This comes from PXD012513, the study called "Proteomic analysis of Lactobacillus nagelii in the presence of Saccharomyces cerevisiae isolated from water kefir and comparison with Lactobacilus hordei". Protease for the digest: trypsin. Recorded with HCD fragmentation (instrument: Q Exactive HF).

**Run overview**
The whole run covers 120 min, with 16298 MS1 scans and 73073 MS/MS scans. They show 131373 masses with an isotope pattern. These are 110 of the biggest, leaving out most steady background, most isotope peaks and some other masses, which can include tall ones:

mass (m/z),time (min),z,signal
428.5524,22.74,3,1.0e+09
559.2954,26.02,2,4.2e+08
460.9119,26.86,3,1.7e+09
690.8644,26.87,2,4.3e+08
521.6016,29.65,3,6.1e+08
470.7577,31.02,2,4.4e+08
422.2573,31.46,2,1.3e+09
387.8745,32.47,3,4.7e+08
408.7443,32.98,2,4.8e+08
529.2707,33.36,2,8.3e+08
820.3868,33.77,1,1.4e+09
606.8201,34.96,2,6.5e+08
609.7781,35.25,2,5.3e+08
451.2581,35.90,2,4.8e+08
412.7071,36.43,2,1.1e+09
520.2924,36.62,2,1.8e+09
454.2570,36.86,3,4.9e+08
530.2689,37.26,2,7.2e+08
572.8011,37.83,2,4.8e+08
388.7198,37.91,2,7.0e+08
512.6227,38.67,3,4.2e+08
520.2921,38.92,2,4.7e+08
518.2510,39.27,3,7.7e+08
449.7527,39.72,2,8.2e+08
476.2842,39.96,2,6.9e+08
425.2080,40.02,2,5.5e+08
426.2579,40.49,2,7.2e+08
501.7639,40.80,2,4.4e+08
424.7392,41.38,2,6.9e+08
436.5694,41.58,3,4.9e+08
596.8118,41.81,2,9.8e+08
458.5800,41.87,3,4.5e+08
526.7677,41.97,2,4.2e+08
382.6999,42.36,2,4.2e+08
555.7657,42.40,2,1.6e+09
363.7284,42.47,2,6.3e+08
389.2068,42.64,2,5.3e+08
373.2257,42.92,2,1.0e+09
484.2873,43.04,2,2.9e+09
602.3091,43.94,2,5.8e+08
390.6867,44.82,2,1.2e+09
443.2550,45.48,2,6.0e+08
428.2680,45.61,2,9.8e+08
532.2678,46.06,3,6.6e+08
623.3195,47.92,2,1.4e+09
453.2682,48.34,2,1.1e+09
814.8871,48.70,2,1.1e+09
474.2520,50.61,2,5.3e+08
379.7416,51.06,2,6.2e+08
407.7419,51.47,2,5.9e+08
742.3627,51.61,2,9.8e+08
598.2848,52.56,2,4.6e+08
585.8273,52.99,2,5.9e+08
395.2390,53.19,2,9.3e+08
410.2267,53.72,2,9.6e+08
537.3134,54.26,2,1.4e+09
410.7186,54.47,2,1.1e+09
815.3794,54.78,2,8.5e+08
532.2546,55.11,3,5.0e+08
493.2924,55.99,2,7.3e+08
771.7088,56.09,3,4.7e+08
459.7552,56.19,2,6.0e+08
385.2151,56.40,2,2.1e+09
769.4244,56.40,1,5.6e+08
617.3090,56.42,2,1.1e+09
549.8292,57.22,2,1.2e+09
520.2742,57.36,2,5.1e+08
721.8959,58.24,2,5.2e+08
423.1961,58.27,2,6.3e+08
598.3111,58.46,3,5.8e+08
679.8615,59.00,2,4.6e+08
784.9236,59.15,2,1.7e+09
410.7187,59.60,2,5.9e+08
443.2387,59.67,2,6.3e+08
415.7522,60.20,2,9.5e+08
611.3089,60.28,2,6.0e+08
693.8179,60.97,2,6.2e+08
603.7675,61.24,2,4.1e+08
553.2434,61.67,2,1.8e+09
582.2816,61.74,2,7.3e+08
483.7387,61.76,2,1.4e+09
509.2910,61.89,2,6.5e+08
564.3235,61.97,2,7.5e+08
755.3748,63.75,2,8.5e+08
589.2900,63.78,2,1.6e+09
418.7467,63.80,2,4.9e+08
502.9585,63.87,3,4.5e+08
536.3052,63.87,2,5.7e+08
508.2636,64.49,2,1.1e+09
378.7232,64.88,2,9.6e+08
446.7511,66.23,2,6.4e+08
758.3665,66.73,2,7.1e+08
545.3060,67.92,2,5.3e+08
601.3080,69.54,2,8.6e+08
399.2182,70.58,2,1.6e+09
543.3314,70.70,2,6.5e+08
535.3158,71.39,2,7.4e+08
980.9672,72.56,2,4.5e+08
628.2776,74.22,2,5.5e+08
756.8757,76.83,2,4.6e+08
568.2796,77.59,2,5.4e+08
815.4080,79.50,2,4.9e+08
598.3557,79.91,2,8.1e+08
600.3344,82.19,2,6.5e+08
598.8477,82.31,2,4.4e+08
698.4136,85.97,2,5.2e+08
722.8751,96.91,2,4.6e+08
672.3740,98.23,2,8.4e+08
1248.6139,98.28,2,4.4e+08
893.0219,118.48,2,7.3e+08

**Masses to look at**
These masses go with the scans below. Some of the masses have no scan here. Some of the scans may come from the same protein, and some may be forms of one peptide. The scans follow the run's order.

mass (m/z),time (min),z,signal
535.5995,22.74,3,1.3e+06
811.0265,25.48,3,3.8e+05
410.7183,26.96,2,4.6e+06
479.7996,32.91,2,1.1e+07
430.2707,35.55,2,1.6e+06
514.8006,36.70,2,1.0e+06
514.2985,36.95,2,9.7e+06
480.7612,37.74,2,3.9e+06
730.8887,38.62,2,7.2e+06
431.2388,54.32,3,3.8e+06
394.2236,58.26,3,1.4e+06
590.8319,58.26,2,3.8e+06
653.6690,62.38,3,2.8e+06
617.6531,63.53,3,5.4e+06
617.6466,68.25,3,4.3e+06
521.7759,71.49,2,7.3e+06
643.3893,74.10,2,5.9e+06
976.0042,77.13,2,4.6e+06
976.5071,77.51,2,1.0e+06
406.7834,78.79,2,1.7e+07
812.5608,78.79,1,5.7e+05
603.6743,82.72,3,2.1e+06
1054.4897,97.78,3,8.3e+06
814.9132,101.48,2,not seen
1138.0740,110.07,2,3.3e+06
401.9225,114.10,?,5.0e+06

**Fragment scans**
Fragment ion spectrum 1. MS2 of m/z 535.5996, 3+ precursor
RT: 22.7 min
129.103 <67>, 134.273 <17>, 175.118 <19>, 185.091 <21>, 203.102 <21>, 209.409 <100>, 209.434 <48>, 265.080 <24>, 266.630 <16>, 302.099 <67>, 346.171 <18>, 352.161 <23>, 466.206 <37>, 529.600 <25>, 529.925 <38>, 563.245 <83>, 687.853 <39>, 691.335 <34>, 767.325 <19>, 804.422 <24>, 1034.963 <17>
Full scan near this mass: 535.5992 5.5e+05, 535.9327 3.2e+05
Best candidate: ETNDNKVIKDDASR 90%
Ion assignments: 175.118 is y1+ | 203.102 is a2+ | 302.099 is internal DDA | 346.171 is y6++ | 529.600 is precursor-H2O+++ | 529.925 is precursor-NH3+++ | 563.245 is y5+ | 687.853 is y12++ | 691.335 is y6+ | 804.422 is y7+

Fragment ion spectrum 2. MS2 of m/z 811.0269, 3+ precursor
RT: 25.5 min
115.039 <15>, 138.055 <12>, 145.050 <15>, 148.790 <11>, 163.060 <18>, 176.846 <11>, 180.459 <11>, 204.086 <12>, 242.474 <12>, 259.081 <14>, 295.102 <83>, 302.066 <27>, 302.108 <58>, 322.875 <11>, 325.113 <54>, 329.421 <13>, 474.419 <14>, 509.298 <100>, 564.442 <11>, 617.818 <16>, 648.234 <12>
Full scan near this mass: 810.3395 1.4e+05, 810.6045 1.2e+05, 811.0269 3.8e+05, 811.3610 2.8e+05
Best candidate: unassigned

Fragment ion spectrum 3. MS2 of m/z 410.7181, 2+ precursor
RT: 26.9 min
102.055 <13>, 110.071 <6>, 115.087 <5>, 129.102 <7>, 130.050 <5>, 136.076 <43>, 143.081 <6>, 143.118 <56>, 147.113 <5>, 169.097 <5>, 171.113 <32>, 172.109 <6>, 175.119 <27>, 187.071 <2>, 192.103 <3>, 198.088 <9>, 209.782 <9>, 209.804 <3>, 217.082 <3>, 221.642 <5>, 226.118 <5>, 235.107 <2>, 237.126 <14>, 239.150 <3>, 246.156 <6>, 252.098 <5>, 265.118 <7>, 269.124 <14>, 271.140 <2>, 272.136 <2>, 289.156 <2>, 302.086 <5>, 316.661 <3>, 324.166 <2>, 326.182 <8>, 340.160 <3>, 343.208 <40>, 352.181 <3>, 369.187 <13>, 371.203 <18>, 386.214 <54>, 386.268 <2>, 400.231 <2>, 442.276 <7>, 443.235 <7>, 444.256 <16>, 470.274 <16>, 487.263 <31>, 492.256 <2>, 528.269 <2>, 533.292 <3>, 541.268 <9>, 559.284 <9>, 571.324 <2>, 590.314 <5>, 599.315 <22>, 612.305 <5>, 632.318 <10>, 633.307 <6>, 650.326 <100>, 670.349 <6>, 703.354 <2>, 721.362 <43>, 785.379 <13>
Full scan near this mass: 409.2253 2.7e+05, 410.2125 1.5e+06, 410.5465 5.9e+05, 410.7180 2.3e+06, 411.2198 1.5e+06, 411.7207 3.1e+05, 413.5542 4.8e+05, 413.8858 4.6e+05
Best candidate: VAYTPNR 95%
Ion assignments: 136.076 is immonium Y | 143.118 is a2+ | 171.113 is b2+ | 175.119 is y1+ | 235.107 is internal AY | 237.126 is internal YT-CO | 265.118 is internal YT | 272.136 is y2-NH3+ | 316.661 is y5-H2O++ | 352.181 is y6-H2O++ | 369.187 is y3-NH3+ | 386.214 is y3+ | 487.263 is y4+ | 632.318 is y5-H2O+ | 650.326 is y5+ | 703.354 is y6-H2O+ | 721.362 is y6+
Probable co-eluting peptide: VRDVEADTPAR, charge 3, m/z 410.21; its peaks: 246.156 is y2+ | 343.208 is y3+ | 371.203 is b3+ | 444.256 is y4+ | 470.274 is b4+ | 559.284 is y5+ | 599.315 is b5+ | 670.349 is b6+ | 785.379 is b7+

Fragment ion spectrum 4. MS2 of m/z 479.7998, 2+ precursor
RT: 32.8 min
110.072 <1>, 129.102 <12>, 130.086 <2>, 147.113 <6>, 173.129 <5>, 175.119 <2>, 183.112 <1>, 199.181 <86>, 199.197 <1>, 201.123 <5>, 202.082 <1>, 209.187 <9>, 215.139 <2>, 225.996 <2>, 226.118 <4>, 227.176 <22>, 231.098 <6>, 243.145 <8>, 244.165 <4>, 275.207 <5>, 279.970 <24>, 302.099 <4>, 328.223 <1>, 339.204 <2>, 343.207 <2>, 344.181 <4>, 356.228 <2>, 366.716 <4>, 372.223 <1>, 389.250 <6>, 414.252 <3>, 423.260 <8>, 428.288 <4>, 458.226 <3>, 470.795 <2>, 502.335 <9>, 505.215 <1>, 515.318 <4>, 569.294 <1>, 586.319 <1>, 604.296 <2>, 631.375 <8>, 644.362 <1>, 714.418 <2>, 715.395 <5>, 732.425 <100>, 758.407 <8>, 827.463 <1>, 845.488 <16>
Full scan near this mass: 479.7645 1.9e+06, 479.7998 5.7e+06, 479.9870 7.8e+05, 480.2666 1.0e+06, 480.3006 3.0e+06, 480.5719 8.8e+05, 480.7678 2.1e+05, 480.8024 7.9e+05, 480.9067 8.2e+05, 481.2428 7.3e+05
Best candidate: IITELNKK 99%
Ion assignments: 129.102 is y1-H2O+ | 130.086 is y1-NH3+ | 147.113 is y1+ | 199.181 is a2+ | 215.139 is internal IT | 227.176 is b2+ | 231.098 is internal TE | 243.145 is internal NK | 275.207 is y2+ | 328.223 is b3+ | 344.181 is internal ITE | 356.228 is internal LNK | 366.716 is y6++ | 372.223 is y3-NH3+ | 389.250 is y3+ | 414.252 is y7-H2O++ | 423.260 is y7++ | 458.226 is internal TELN | 470.795 is precursor-H2O++ | 502.335 is y4+ | 631.375 is y5+ | 714.418 is y6-H2O+ | 715.395 is y6-NH3+ | 732.425 is y6+

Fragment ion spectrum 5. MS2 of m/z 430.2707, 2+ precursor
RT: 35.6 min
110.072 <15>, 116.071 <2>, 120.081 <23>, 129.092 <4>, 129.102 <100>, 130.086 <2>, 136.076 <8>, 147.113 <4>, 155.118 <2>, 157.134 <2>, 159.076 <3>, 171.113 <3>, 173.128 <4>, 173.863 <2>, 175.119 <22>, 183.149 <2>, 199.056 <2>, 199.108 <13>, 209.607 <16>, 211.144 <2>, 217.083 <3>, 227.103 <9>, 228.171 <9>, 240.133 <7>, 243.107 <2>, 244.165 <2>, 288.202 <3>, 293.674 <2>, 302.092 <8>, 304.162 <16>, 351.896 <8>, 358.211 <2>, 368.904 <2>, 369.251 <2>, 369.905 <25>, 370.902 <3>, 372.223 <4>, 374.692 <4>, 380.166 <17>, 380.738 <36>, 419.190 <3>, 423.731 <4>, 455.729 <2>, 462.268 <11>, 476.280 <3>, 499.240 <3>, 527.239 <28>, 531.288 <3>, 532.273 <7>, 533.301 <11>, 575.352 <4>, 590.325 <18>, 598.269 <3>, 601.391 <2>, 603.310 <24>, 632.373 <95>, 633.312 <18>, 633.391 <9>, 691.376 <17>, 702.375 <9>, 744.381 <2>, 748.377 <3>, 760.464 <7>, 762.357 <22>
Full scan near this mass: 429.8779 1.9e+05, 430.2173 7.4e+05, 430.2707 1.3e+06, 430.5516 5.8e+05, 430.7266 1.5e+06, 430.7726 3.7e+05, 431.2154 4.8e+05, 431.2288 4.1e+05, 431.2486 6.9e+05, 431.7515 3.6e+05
Best candidate: VKGLSSLR 95%
Ion assignments: 175.119 is y1+ | 211.144 is b2-NH3+ | 228.171 is b2+ | 288.202 is y2+ | 358.211 is y3-NH3+ | 372.223 is y7-NH3++ | 380.738 is y7++ | 462.268 is y4+ | 575.352 is y5+ | 632.373 is y6+ | 760.464 is y7+
Probable co-eluting peptide: GTVALDER, charge 2, m/z 430.73; its peaks: 159.076 is b2+ | 304.162 is y2+ | 419.190 is y3+ | 532.273 is y4+ | 603.310 is y5+ | 702.375 is y6+

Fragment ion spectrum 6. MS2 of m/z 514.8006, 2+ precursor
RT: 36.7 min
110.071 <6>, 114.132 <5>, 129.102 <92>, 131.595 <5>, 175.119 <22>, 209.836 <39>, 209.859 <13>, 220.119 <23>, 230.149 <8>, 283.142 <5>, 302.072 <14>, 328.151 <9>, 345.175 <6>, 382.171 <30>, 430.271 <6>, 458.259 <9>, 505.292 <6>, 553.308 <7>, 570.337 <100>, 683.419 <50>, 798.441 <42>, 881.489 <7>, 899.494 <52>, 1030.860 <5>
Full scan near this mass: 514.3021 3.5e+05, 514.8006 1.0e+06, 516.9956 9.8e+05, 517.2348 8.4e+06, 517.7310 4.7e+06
Best candidate: KTDLPGQIR with an M+1 precursor 99%
Ion assignments: 175.119 is y1+ | 230.149 is b2+ | 283.142 is internal PGQ | 328.151 is b3-NH3+ | 345.175 is b3+ | 458.259 is b4+ | 505.292 is precursor-H2O++ | 553.308 is y5-NH3+ | 570.337 is y5+ | 683.419 is y6+ | 798.441 is y7+ | 881.489 is y8-H2O+ | 899.494 is y8+

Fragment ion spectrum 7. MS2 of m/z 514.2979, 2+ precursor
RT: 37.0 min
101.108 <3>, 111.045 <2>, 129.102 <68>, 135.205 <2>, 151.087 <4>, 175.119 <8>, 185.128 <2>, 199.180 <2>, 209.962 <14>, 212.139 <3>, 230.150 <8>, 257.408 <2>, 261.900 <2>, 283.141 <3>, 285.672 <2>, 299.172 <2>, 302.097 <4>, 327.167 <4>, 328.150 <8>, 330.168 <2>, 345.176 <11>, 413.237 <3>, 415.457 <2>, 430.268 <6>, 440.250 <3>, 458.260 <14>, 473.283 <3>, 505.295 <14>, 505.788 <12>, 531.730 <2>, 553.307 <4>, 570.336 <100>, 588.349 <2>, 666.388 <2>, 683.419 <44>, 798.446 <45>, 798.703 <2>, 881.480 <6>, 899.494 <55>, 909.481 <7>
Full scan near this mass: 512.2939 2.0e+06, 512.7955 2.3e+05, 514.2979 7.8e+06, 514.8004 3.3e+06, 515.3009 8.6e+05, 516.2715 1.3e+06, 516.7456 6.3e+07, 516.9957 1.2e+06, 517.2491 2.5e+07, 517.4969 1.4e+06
Best candidate: KTDLPGQIR 99%
Ion assignments: 101.108 is a1+ | 175.119 is y1+ | 212.139 is b2-H2O+ | 230.150 is b2+ | 283.141 is internal PGQ | 285.672 is y5++ | 299.172 is internal GQI | 327.167 is b3-H2O+ | 328.150 is b3-NH3+ | 330.168 is internal TDL | 345.176 is b3+ | 430.268 is a4+ | 440.250 is b4-H2O+ | 458.260 is b4+ | 473.283 is y4+ | 505.295 is precursor-H2O++ | 505.788 is precursor-NH3++ | 553.307 is y5-NH3+ | 570.336 is y5+ | 666.388 is y6-NH3+ | 683.419 is y6+ | 798.446 is y7+ | 881.480 is y8-H2O+ | 899.494 is y8+

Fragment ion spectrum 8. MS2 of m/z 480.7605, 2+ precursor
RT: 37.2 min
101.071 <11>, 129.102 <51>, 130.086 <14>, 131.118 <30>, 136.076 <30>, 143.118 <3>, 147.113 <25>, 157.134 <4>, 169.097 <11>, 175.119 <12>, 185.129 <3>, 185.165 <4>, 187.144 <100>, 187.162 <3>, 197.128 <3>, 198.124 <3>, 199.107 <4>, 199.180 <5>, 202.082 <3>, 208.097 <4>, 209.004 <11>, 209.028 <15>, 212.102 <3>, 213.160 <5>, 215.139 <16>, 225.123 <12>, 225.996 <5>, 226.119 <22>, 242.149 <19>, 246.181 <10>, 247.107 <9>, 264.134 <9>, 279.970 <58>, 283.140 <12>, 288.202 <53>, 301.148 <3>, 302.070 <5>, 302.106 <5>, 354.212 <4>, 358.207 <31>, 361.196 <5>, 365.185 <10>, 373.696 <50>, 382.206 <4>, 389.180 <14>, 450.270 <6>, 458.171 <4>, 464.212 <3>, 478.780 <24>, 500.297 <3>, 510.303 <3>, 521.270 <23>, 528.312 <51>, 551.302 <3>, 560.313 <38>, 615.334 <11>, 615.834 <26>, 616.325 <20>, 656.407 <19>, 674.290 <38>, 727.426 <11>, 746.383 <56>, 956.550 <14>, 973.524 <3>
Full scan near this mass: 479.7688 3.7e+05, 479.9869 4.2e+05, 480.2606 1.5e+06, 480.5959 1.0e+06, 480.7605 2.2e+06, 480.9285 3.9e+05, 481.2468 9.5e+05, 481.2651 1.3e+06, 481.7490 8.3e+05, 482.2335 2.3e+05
Best candidate: TIPQYPNK 85%
Ion assignments: 101.071 is immonium Q | 129.102 is y1-H2O+ | 130.086 is y1-NH3+ | 136.076 is immonium Y | 147.113 is y1+ | 187.144 is a2+ | 197.128 is b2-H2O+ | 215.139 is b2+ | 358.207 is y3+ | 365.185 is y6-NH3++ | 373.696 is y6++ | 389.180 is internal PQY | 521.270 is y4+ | 746.383 is y6+

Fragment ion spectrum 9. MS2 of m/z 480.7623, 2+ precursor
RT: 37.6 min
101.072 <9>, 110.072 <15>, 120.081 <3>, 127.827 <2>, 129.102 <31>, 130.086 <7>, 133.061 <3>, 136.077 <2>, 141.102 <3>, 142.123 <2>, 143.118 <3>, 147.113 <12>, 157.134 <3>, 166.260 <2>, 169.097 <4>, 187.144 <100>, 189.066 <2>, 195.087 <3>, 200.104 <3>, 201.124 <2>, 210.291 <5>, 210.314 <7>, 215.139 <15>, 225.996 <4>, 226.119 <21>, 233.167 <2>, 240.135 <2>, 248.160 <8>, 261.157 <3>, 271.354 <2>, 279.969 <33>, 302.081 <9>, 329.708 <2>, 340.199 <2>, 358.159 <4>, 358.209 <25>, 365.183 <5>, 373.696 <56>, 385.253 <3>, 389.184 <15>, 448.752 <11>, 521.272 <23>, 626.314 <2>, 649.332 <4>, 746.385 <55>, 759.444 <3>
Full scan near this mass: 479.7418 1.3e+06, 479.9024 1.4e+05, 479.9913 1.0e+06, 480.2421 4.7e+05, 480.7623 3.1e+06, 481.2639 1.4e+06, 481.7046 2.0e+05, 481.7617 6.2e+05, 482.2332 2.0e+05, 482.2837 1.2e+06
The same precursor as scan 8 and at about the same time. Recurring here: scan 8's b2+, y1+, y3+, y4+, y6+ and y6++.
Best candidate: TIPQYPNK 99%
Ion assignments: 101.072 is immonium Q | 129.102 is y1-H2O+ | 130.086 is y1-NH3+ | 136.077 is immonium Y | 147.113 is y1+ | 187.144 is a2+ | 215.139 is b2+ | 226.119 is internal PQ | 261.157 is y2+ | 340.199 is y3-H2O+ | 358.209 is y3+ | 365.183 is y6-NH3++ | 373.696 is y6++ | 389.184 is internal PQY | 521.272 is y4+ | 649.332 is y5+ | 746.385 is y6+

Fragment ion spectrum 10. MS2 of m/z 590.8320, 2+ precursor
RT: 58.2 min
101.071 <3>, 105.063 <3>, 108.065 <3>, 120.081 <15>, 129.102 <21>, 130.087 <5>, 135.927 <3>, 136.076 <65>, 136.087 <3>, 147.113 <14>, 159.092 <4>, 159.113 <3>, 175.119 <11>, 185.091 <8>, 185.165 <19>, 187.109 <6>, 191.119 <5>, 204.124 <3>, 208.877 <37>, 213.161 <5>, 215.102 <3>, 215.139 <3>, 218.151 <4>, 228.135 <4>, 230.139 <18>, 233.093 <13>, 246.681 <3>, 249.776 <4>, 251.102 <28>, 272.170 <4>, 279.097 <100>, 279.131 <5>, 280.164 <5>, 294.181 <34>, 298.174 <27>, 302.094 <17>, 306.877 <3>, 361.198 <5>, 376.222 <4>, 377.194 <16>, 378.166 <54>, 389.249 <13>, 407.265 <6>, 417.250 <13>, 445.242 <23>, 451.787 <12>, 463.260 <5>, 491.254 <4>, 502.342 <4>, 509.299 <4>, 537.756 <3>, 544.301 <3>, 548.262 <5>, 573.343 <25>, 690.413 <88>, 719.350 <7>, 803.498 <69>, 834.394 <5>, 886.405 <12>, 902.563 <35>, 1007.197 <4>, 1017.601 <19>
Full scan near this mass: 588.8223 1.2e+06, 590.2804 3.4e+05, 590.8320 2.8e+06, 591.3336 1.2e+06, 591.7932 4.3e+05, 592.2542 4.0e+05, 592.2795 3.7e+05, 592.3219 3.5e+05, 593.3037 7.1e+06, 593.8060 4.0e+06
Best candidate: YDVITSLGGKK 99%
Ion assignments: 129.102 is y1-H2O+ | 130.087 is y1-NH3+ | 136.076 is immonium Y | 147.113 is y1+ | 185.165 is internal VI-CO | 187.109 is internal DV-CO | 213.161 is internal VI | 215.102 is internal DV | 215.139 is internal IT | 228.135 is internal LGG | 251.102 is a2+ | 279.097 is b2+ | 378.166 is b3+ | 389.249 is y4+ | 451.787 is y9++ | 491.254 is b4+ | 502.342 is y5+ | 509.299 is y10++ | 690.413 is y7+ | 803.498 is y8+ | 902.563 is y9+ | 1017.601 is y10+

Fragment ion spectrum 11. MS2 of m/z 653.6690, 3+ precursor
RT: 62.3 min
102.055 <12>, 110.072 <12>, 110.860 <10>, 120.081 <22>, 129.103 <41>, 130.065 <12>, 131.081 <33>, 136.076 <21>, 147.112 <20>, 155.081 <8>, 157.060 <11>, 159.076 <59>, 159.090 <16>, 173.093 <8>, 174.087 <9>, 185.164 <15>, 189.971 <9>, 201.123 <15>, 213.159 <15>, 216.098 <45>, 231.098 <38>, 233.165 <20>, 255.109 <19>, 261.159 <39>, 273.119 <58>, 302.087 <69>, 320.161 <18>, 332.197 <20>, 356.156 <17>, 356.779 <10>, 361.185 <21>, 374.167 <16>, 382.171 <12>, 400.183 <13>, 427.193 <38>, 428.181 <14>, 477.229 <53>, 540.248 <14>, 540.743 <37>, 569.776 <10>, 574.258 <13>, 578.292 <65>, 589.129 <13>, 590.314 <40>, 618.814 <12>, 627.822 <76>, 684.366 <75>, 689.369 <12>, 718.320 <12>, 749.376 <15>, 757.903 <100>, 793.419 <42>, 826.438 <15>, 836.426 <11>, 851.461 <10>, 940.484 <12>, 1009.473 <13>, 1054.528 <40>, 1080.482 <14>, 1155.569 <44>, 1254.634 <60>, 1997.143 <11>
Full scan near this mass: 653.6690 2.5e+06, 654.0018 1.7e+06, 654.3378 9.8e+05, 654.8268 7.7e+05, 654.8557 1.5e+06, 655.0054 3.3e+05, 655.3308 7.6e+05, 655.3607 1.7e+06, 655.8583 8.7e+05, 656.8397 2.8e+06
Best candidate: TGNTAFIVTNNHVISGADK 99%
Ion assignments: 110.072 is immonium H | 120.081 is immonium F | 129.103 is y1-H2O+ | 131.081 is a2+ | 147.112 is y1+ | 155.081 is internal TA-H2O | 159.076 is b2+ | 173.093 is internal TA | 185.164 is internal IV-CO | 201.123 is internal VT | 213.159 is internal IV | 216.098 is internal NT | 233.165 is internal FI-CO | 255.109 is b3-H2O+ | 261.159 is internal FI | 273.119 is b3+ | 320.161 is internal TAF | 332.197 is internal AFI | 356.156 is b4-H2O+ | 374.167 is b4+ | 427.193 is b5-H2O+ | 428.181 is b5-NH3+ | 477.229 is y5+ | 569.776 is y11-NH3++ | 574.258 is b6-H2O+ | 578.292 is y11++ | 590.314 is y6+ | 618.814 is y12-H2O++ | 627.822 is y12++ | 684.366 is y13++ | 749.376 is y14-NH3++ | 757.903 is y14++ | 793.419 is y15++ | 826.438 is y8+ | 940.484 is y9+ | 1054.528 is y10+ | 1155.569 is y11+ | 1254.634 is y12+

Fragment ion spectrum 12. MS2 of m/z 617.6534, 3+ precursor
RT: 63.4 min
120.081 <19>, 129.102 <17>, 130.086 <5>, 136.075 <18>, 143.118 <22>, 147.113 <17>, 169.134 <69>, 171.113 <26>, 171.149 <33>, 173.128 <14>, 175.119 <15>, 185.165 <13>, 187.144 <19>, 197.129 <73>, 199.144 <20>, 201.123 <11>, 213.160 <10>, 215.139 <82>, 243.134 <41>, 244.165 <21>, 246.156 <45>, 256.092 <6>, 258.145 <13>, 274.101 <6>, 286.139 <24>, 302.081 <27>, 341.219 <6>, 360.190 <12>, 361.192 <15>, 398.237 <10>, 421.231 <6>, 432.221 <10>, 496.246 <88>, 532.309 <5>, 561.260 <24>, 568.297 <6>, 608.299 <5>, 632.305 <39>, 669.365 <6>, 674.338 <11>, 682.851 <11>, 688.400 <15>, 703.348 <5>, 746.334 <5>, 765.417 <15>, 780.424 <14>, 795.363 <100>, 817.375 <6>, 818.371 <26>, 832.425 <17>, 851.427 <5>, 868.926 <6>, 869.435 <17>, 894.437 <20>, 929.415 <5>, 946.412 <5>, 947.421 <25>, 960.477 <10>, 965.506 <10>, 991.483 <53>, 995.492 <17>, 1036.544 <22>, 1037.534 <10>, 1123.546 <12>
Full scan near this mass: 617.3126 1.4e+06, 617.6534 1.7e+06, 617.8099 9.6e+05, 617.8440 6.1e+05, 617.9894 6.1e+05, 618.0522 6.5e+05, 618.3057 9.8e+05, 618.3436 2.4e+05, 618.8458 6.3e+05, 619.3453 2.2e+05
Best candidate: LGDTVQIQYYHNGTLK with an M+1 precursor 99%
Ion assignments: 129.102 is y1-H2O+ | 130.086 is y1-NH3+ | 136.075 is immonium Y | 143.118 is a2+ | 147.113 is y1+ | 171.113 is b2+ | 201.123 is y4-NH3++ | 258.145 is a3+ | 286.139 is b3+ | 532.309 is y5+ | 669.365 is y6+ | 674.338 is y11-NH3++ | 682.851 is y11++ | 832.425 is y7+ | 868.926 is y15++ | 869.435 is y15++ isotope | 995.492 is y8+ | 1123.546 is y9+

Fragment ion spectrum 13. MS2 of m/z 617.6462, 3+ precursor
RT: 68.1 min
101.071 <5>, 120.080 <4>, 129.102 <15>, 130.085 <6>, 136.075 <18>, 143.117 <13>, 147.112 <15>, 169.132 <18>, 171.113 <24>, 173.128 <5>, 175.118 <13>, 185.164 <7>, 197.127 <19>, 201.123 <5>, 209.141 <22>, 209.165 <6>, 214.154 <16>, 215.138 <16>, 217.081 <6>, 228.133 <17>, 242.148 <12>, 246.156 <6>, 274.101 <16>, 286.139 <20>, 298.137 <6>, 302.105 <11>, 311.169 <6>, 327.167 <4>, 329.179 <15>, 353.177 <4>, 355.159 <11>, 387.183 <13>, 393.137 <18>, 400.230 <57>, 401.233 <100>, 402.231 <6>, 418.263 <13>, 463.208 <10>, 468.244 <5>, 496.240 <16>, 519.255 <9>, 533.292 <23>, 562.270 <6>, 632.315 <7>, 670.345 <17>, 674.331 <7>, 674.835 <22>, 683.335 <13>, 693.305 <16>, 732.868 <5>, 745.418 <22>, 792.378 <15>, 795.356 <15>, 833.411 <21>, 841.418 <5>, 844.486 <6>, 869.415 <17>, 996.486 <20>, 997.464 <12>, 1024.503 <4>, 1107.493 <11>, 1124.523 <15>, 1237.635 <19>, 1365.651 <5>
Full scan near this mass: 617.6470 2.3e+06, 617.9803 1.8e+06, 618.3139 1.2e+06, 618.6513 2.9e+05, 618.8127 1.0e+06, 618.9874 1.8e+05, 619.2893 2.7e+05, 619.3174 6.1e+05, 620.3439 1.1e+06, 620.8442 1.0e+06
Best candidate: LGDTVQIQYYHN[Deamidated]GTLK 99%
Ion assignments: 101.071 is immonium Q | 129.102 is y1-H2O+ | 130.085 is y1-NH3+ | 136.075 is immonium Y | 143.117 is a2+ | 147.112 is y1+ | 171.113 is b2+ | 197.127 is internal TL-H2O | 201.123 is y4-NH3++ | 214.154 is internal QI-CO | 215.138 is internal TL | 217.081 is internal DT | 228.133 is internal VQ | 242.148 is internal QI | 274.101 is internal GDT | 286.139 is b3+ | 311.169 is internal TVQ-H2O | 327.167 is y6-NH3++ | 329.179 is internal TVQ | 387.183 is b4+ | 401.233 is y4-NH3+ | 418.263 is y4+ | 468.244 is b5-H2O+ | 533.292 is y5+ | 670.345 is y6+ | 674.331 is y11-H2O++ | 674.835 is y11-NH3++ | 683.335 is y11++ | 732.868 is y12++ | 833.411 is y7+ | 869.415 is y15++ | 996.486 is y8+ | 1107.493 is y9-NH3+ | 1124.523 is y9+ | 1237.635 is y10+ | 1365.651 is y11+

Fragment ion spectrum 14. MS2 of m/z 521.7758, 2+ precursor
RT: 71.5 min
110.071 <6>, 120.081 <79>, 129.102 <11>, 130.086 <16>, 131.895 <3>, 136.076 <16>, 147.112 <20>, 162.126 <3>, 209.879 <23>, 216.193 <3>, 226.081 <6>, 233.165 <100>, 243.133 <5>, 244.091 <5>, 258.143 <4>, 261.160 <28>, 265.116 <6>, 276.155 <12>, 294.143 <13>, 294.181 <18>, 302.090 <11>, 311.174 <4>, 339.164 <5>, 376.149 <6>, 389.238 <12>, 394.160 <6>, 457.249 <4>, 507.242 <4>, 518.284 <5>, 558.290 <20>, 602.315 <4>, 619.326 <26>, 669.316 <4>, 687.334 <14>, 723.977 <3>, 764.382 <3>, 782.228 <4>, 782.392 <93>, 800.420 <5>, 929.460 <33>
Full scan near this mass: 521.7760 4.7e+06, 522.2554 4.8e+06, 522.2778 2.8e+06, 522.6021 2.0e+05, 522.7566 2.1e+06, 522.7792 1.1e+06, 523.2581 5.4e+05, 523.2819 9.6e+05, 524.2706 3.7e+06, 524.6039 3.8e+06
Best candidate: LFYTELEK 99%
Ion assignments: 120.081 is immonium F | 129.102 is y1-H2O+ | 130.086 is y1-NH3+ | 136.076 is immonium Y | 147.112 is y1+ | 233.165 is a2+ | 243.133 is internal EL | 258.143 is y2-H2O+ | 261.160 is b2+ | 265.116 is internal YT | 276.155 is y2+ | 376.149 is internal YTE-H2O | 389.238 is y3+ | 394.160 is internal YTE | 507.242 is internal YTEL | 518.284 is y4+ | 619.326 is y5+ | 764.382 is y6-H2O+ | 782.392 is y6+ | 929.460 is y7+

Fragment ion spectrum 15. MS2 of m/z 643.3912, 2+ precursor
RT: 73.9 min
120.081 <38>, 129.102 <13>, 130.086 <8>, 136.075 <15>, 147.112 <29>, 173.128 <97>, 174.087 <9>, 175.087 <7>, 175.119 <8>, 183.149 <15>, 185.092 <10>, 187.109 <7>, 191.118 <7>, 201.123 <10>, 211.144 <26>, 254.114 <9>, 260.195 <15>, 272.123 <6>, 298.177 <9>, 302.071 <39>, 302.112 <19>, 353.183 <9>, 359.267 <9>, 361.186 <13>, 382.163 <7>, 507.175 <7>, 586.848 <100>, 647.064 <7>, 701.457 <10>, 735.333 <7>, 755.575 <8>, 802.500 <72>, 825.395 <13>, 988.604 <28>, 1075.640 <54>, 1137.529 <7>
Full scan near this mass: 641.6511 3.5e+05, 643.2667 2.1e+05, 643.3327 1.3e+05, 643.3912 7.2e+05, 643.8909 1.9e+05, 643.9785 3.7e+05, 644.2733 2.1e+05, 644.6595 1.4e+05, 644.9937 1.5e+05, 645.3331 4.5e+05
Best candidate: LPSSVTSGVVVIK 99%
Ion assignments: 129.102 is y1-H2O+ | 130.086 is y1-NH3+ | 147.112 is y1+ | 173.128 is internal VT-CO | 183.149 is a2+ | 185.092 is internal PS | 187.109 is internal SV | 201.123 is internal VT | 211.144 is b2+ | 254.114 is internal PSS-H2O | 260.195 is y2+ | 272.123 is internal PSS | 298.177 is b3+ | 359.267 is y3+ | 586.848 is y12++ | 701.457 is y7+ | 802.500 is y8+ | 988.604 is y10+ | 1075.640 is y11+

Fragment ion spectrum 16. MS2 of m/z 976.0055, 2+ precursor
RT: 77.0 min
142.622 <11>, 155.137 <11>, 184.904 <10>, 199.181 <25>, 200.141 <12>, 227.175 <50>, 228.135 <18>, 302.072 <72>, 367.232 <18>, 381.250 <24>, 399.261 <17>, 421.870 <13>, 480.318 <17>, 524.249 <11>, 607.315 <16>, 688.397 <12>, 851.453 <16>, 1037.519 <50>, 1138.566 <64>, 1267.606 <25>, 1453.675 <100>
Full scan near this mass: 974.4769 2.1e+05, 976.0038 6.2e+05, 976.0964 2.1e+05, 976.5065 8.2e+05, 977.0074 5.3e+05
Best candidate: LLATVGEETGEYGAAQLTK 90%
Ion assignments: 199.181 is a2+ | 227.175 is b2+ | 381.250 is b4-H2O+ | 399.261 is b4+ | 480.318 is b5-H2O+ | 688.397 is y7+ | 851.453 is y8+ | 1037.519 is y10+ | 1138.566 is y11+ | 1267.606 is y12+ | 1453.675 is y14+

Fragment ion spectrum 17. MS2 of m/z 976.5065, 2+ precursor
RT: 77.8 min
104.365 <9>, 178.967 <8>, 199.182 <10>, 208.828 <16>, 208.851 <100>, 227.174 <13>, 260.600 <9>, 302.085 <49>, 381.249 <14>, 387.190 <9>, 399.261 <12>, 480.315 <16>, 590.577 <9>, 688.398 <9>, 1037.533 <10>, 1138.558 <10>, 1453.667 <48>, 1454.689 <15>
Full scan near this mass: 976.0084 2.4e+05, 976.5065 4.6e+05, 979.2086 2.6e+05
Best candidate: LLATVGEETGEYGAAQLTK with an M+1 precursor 90%
Ion assignments: 199.182 is a2+ | 227.174 is b2+ | 381.249 is b4-H2O+ | 399.261 is b4+ | 480.315 is b5-H2O+ | 688.398 is y7+ | 1037.533 is y10+ | 1138.558 is y11+ | 1453.667 is y14+

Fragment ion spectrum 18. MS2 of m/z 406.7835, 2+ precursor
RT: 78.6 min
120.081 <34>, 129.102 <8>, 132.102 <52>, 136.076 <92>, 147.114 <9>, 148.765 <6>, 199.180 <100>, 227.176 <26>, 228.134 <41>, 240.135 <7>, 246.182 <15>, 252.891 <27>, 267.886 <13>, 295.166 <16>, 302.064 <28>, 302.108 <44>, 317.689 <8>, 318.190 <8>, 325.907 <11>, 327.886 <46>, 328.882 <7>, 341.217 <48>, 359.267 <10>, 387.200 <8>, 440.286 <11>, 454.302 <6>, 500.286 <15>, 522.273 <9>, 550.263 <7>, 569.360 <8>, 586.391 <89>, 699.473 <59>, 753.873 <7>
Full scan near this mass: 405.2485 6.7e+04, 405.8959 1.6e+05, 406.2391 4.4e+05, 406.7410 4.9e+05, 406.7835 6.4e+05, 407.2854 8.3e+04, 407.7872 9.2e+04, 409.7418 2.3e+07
Best candidate: IINLLVK 98%
Ion assignments: 129.102 is y1-H2O+ | 147.114 is y1+ | 199.180 is a2+ | 227.176 is b2+ | 228.134 is internal IN | 246.182 is y2+ | 341.217 is b3+ | 359.267 is y3+ | 440.286 is internal NLLV | 454.302 is b4+ | 569.360 is y5-NH3+ | 586.391 is y5+ | 699.473 is y6+

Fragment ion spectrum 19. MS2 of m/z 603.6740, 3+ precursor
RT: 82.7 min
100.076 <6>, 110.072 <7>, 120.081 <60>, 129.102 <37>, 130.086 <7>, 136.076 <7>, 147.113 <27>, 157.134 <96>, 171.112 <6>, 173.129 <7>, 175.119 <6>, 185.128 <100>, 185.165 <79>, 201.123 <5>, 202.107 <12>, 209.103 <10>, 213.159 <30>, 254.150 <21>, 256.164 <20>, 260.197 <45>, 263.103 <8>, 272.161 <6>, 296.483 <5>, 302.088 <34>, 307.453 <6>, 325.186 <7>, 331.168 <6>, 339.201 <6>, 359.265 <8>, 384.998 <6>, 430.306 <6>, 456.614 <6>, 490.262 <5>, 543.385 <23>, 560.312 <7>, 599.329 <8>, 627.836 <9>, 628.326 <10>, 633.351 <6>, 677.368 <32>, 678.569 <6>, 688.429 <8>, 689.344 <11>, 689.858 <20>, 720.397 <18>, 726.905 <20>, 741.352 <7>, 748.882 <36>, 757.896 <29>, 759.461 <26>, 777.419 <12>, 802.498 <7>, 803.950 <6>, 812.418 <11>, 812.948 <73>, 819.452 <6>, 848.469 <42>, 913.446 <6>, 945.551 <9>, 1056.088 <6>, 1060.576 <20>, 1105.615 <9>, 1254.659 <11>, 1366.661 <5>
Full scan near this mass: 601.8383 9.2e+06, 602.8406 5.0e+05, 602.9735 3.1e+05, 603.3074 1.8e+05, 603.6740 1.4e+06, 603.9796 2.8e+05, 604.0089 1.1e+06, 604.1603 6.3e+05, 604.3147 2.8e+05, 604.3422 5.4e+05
Best candidate: LAATVVGHDSVTDLAVLK 99%
Ion assignments: 110.072 is immonium H | 129.102 is y1-H2O+ | 130.086 is y1-NH3+ | 147.113 is y1+ | 157.134 is a2+ | 171.112 is internal AV | 173.129 is internal TV-CO | 185.128 is b2+ | 185.165 is internal VL-CO | 201.123 is internal TV | 213.159 is internal VL | 254.150 is internal ATV-H2O | 256.164 is b3+ | 260.197 is y2+ | 272.161 is internal ATV | 339.201 is b4-H2O+ | 359.265 is y3+ | 430.306 is y4+ | 543.385 is y5+ | 599.329 is y11++ | 627.836 is y12++ | 677.368 is y13++ | 726.905 is y14++ | 759.461 is y7+ | 777.419 is y15++ | 803.950 is y16-H2O++ | 812.948 is y16++ | 848.469 is y17++ | 945.551 is y9+ | 1060.576 is y10+ | 1254.659 is y12+

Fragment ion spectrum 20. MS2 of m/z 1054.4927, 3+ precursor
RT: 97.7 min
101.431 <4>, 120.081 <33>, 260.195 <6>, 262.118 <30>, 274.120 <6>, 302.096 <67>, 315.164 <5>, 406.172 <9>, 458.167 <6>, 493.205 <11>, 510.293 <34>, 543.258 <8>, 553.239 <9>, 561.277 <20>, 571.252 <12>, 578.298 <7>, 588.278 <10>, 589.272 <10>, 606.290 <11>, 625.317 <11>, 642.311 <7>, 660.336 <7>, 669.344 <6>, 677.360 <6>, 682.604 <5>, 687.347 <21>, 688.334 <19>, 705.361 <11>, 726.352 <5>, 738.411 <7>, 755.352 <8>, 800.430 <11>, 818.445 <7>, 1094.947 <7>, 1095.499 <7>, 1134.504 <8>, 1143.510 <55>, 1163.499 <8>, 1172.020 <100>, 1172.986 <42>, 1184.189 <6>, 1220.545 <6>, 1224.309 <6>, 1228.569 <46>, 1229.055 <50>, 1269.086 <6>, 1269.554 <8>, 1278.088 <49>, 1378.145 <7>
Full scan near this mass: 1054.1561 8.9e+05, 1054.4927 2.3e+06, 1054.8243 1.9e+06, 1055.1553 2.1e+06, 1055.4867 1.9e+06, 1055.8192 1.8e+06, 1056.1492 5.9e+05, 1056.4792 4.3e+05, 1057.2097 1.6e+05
Best candidate: GSFNSIVIGPGSNTSHQSNEYMDIDSYLK with an M+1 precursor 90%
Ion assignments: 120.081 is immonium F | 260.195 is y2+ | 262.118 is internal FN | 274.120 is b3-H2O+ | 406.172 is b4+ | 493.205 is b5+ | 510.293 is y4+ | 578.298 is a6+ | 588.278 is b6-H2O+ | 589.272 is b6-NH3+ | 606.290 is b6+ | 625.317 is y5+ | 677.360 is a7+ | 687.347 is b7-H2O+ | 688.334 is b7-NH3+ | 705.361 is b7+ | 738.411 is y6+ | 800.430 is b8-H2O+ | 818.445 is b8+ | 1134.504 is y20-H2O++ | 1143.510 is y20++ | 1163.499 is y21-NH3++ | 1172.020 is y21++ | 1228.569 is y22++ | 1269.086 is y23-H2O++ | 1269.554 is y23-NH3++ | 1278.088 is y23++ | 1378.145 is y25++

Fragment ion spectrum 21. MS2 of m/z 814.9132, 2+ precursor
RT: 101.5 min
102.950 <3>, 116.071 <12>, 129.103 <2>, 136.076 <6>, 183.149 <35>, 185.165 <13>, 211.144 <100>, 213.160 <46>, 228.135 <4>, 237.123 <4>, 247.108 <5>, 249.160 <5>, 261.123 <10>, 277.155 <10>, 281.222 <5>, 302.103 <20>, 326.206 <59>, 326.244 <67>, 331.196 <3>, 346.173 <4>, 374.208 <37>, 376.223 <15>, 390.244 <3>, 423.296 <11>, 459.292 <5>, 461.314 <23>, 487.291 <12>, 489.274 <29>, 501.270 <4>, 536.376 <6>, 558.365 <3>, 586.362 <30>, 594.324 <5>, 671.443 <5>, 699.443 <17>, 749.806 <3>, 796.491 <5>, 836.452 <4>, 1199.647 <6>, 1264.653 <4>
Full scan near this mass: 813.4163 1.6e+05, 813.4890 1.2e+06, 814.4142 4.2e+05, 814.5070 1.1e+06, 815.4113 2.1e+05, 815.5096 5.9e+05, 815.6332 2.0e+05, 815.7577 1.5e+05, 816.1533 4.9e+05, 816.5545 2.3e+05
Best candidate: no reliable match

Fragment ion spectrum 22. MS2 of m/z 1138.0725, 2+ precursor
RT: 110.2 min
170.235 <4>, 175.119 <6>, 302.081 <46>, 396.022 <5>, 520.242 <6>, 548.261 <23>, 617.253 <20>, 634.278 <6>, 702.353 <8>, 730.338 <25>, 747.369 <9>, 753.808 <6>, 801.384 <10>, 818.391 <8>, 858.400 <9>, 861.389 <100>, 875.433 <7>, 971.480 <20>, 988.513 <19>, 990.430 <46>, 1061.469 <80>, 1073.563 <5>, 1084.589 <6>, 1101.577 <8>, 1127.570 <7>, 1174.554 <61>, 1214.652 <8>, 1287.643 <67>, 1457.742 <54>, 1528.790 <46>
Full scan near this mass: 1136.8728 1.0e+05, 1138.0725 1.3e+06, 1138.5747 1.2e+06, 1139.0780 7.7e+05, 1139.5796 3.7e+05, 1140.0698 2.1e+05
Best candidate: LGYADNLAGLLIAEPTDNMQR 99%
Ion assignments: 175.119 is y1+ | 520.242 is b5+ | 548.261 is y4+ | 617.253 is b6-NH3+ | 634.278 is b6+ | 730.338 is b7-NH3+ | 747.369 is b7+ | 801.384 is b8-NH3+ | 858.400 is b9-NH3+ | 861.389 is y7+ | 875.433 is b9+ | 971.480 is y18++ | 988.513 is b10+ | 990.430 is y8+ | 1061.469 is y9+ | 1101.577 is b11+ | 1174.554 is y10+ | 1287.643 is y11+ | 1457.742 is y13+ | 1528.790 is y14+

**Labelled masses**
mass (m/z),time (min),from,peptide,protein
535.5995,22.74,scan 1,ETNDNKVIKDDASR,Serine protease (A0A3S6QRX4)
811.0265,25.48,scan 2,not assigned,-
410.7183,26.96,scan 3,VAYTPNR,Probable succinyl-diaminopimelate desuccinylase (A0A3Q8CMN4)
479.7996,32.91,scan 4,IITELNKK,Probable succinyl-diaminopimelate desuccinylase (A0A3Q8CMN4)
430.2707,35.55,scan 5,VKGLSSLR,Serine protease (A0A3S6QRX4)
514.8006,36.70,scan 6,KTDLPGQIR with an M+1 precursor,Probable succinyl-diaminopimelate desuccinylase (A0A3Q8CMN4)
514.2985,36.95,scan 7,KTDLPGQIR,Probable succinyl-diaminopimelate desuccinylase (A0A3Q8CMN4)
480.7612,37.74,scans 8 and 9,TIPQYPNK,Probable succinyl-diaminopimelate desuccinylase (A0A3Q8CMN4)
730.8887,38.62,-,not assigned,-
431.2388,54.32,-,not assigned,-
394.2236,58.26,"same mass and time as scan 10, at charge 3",YDVITSLGGKK,Serine protease (A0A3S6QRX4)
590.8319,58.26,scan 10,YDVITSLGGKK,Serine protease (A0A3S6QRX4)
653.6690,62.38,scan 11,TGNTAFIVTNNHVISGADK,Serine protease (A0A3S6QRX4)
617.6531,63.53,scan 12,LGDTVQIQYYHNGTLK with an M+1 precursor,Serine protease (A0A3S6QRX4)
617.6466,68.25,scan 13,LGDTVQIQYYHN[Deamidated]GTLK,Serine protease (A0A3S6QRX4)
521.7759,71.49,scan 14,LFYTELEK,Probable succinyl-diaminopimelate desuccinylase (A0A3Q8CMN4)
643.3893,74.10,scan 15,LPSSVTSGVVVIK,Serine protease (A0A3S6QRX4)
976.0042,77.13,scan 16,LLATVGEETGEYGAAQLTK,Probable succinyl-diaminopimelate desuccinylase (A0A3Q8CMN4)
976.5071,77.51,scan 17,LLATVGEETGEYGAAQLTK with an M+1 precursor,Probable succinyl-diaminopimelate desuccinylase (A0A3Q8CMN4)
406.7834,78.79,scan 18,IINLLVK,Serine protease (A0A3S6QRX4)
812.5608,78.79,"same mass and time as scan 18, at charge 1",IINLLVK,Serine protease (A0A3S6QRX4)
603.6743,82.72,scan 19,LAATVVGHDSVTDLAVLK,Serine protease (A0A3S6QRX4)
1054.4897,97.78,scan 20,GSFNSIVIGPGSNTSHQSNEYMDIDSYLK with an M+1 precursor,Probable succinyl-diaminopimelate desuccinylase (A0A3Q8CMN4)
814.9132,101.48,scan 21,not assigned,-
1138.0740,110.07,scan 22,LGYADNLAGLLIAEPTDNMQR,Probable succinyl-diaminopimelate desuccinylase (A0A3Q8CMN4)
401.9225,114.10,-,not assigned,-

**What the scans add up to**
- Scans 1, 5, 10, 11, 12, 13, 15, 18 and 19: 8 peptides of Serine protease (BSQ49_00180, A0A3S6QRX4, Liquorilactobacillus hordei). These scans cover residues 8-21, 138-156, 167-184, 312-318, 348-360, 375-393 and 401-416 of its 439 residues.
- Scans 3, 4, 6, 7, 8, 9, 14, 16, 17, 20 and 22: 8 peptides of Probable succinyl-diaminopimelate desuccinylase (BSQ49_10660, A0A3Q8CMN4, Liquorilactobacillus hordei). These scans cover residues 45-51, 122-170, 257-280 and 339-367 of its 386 residues.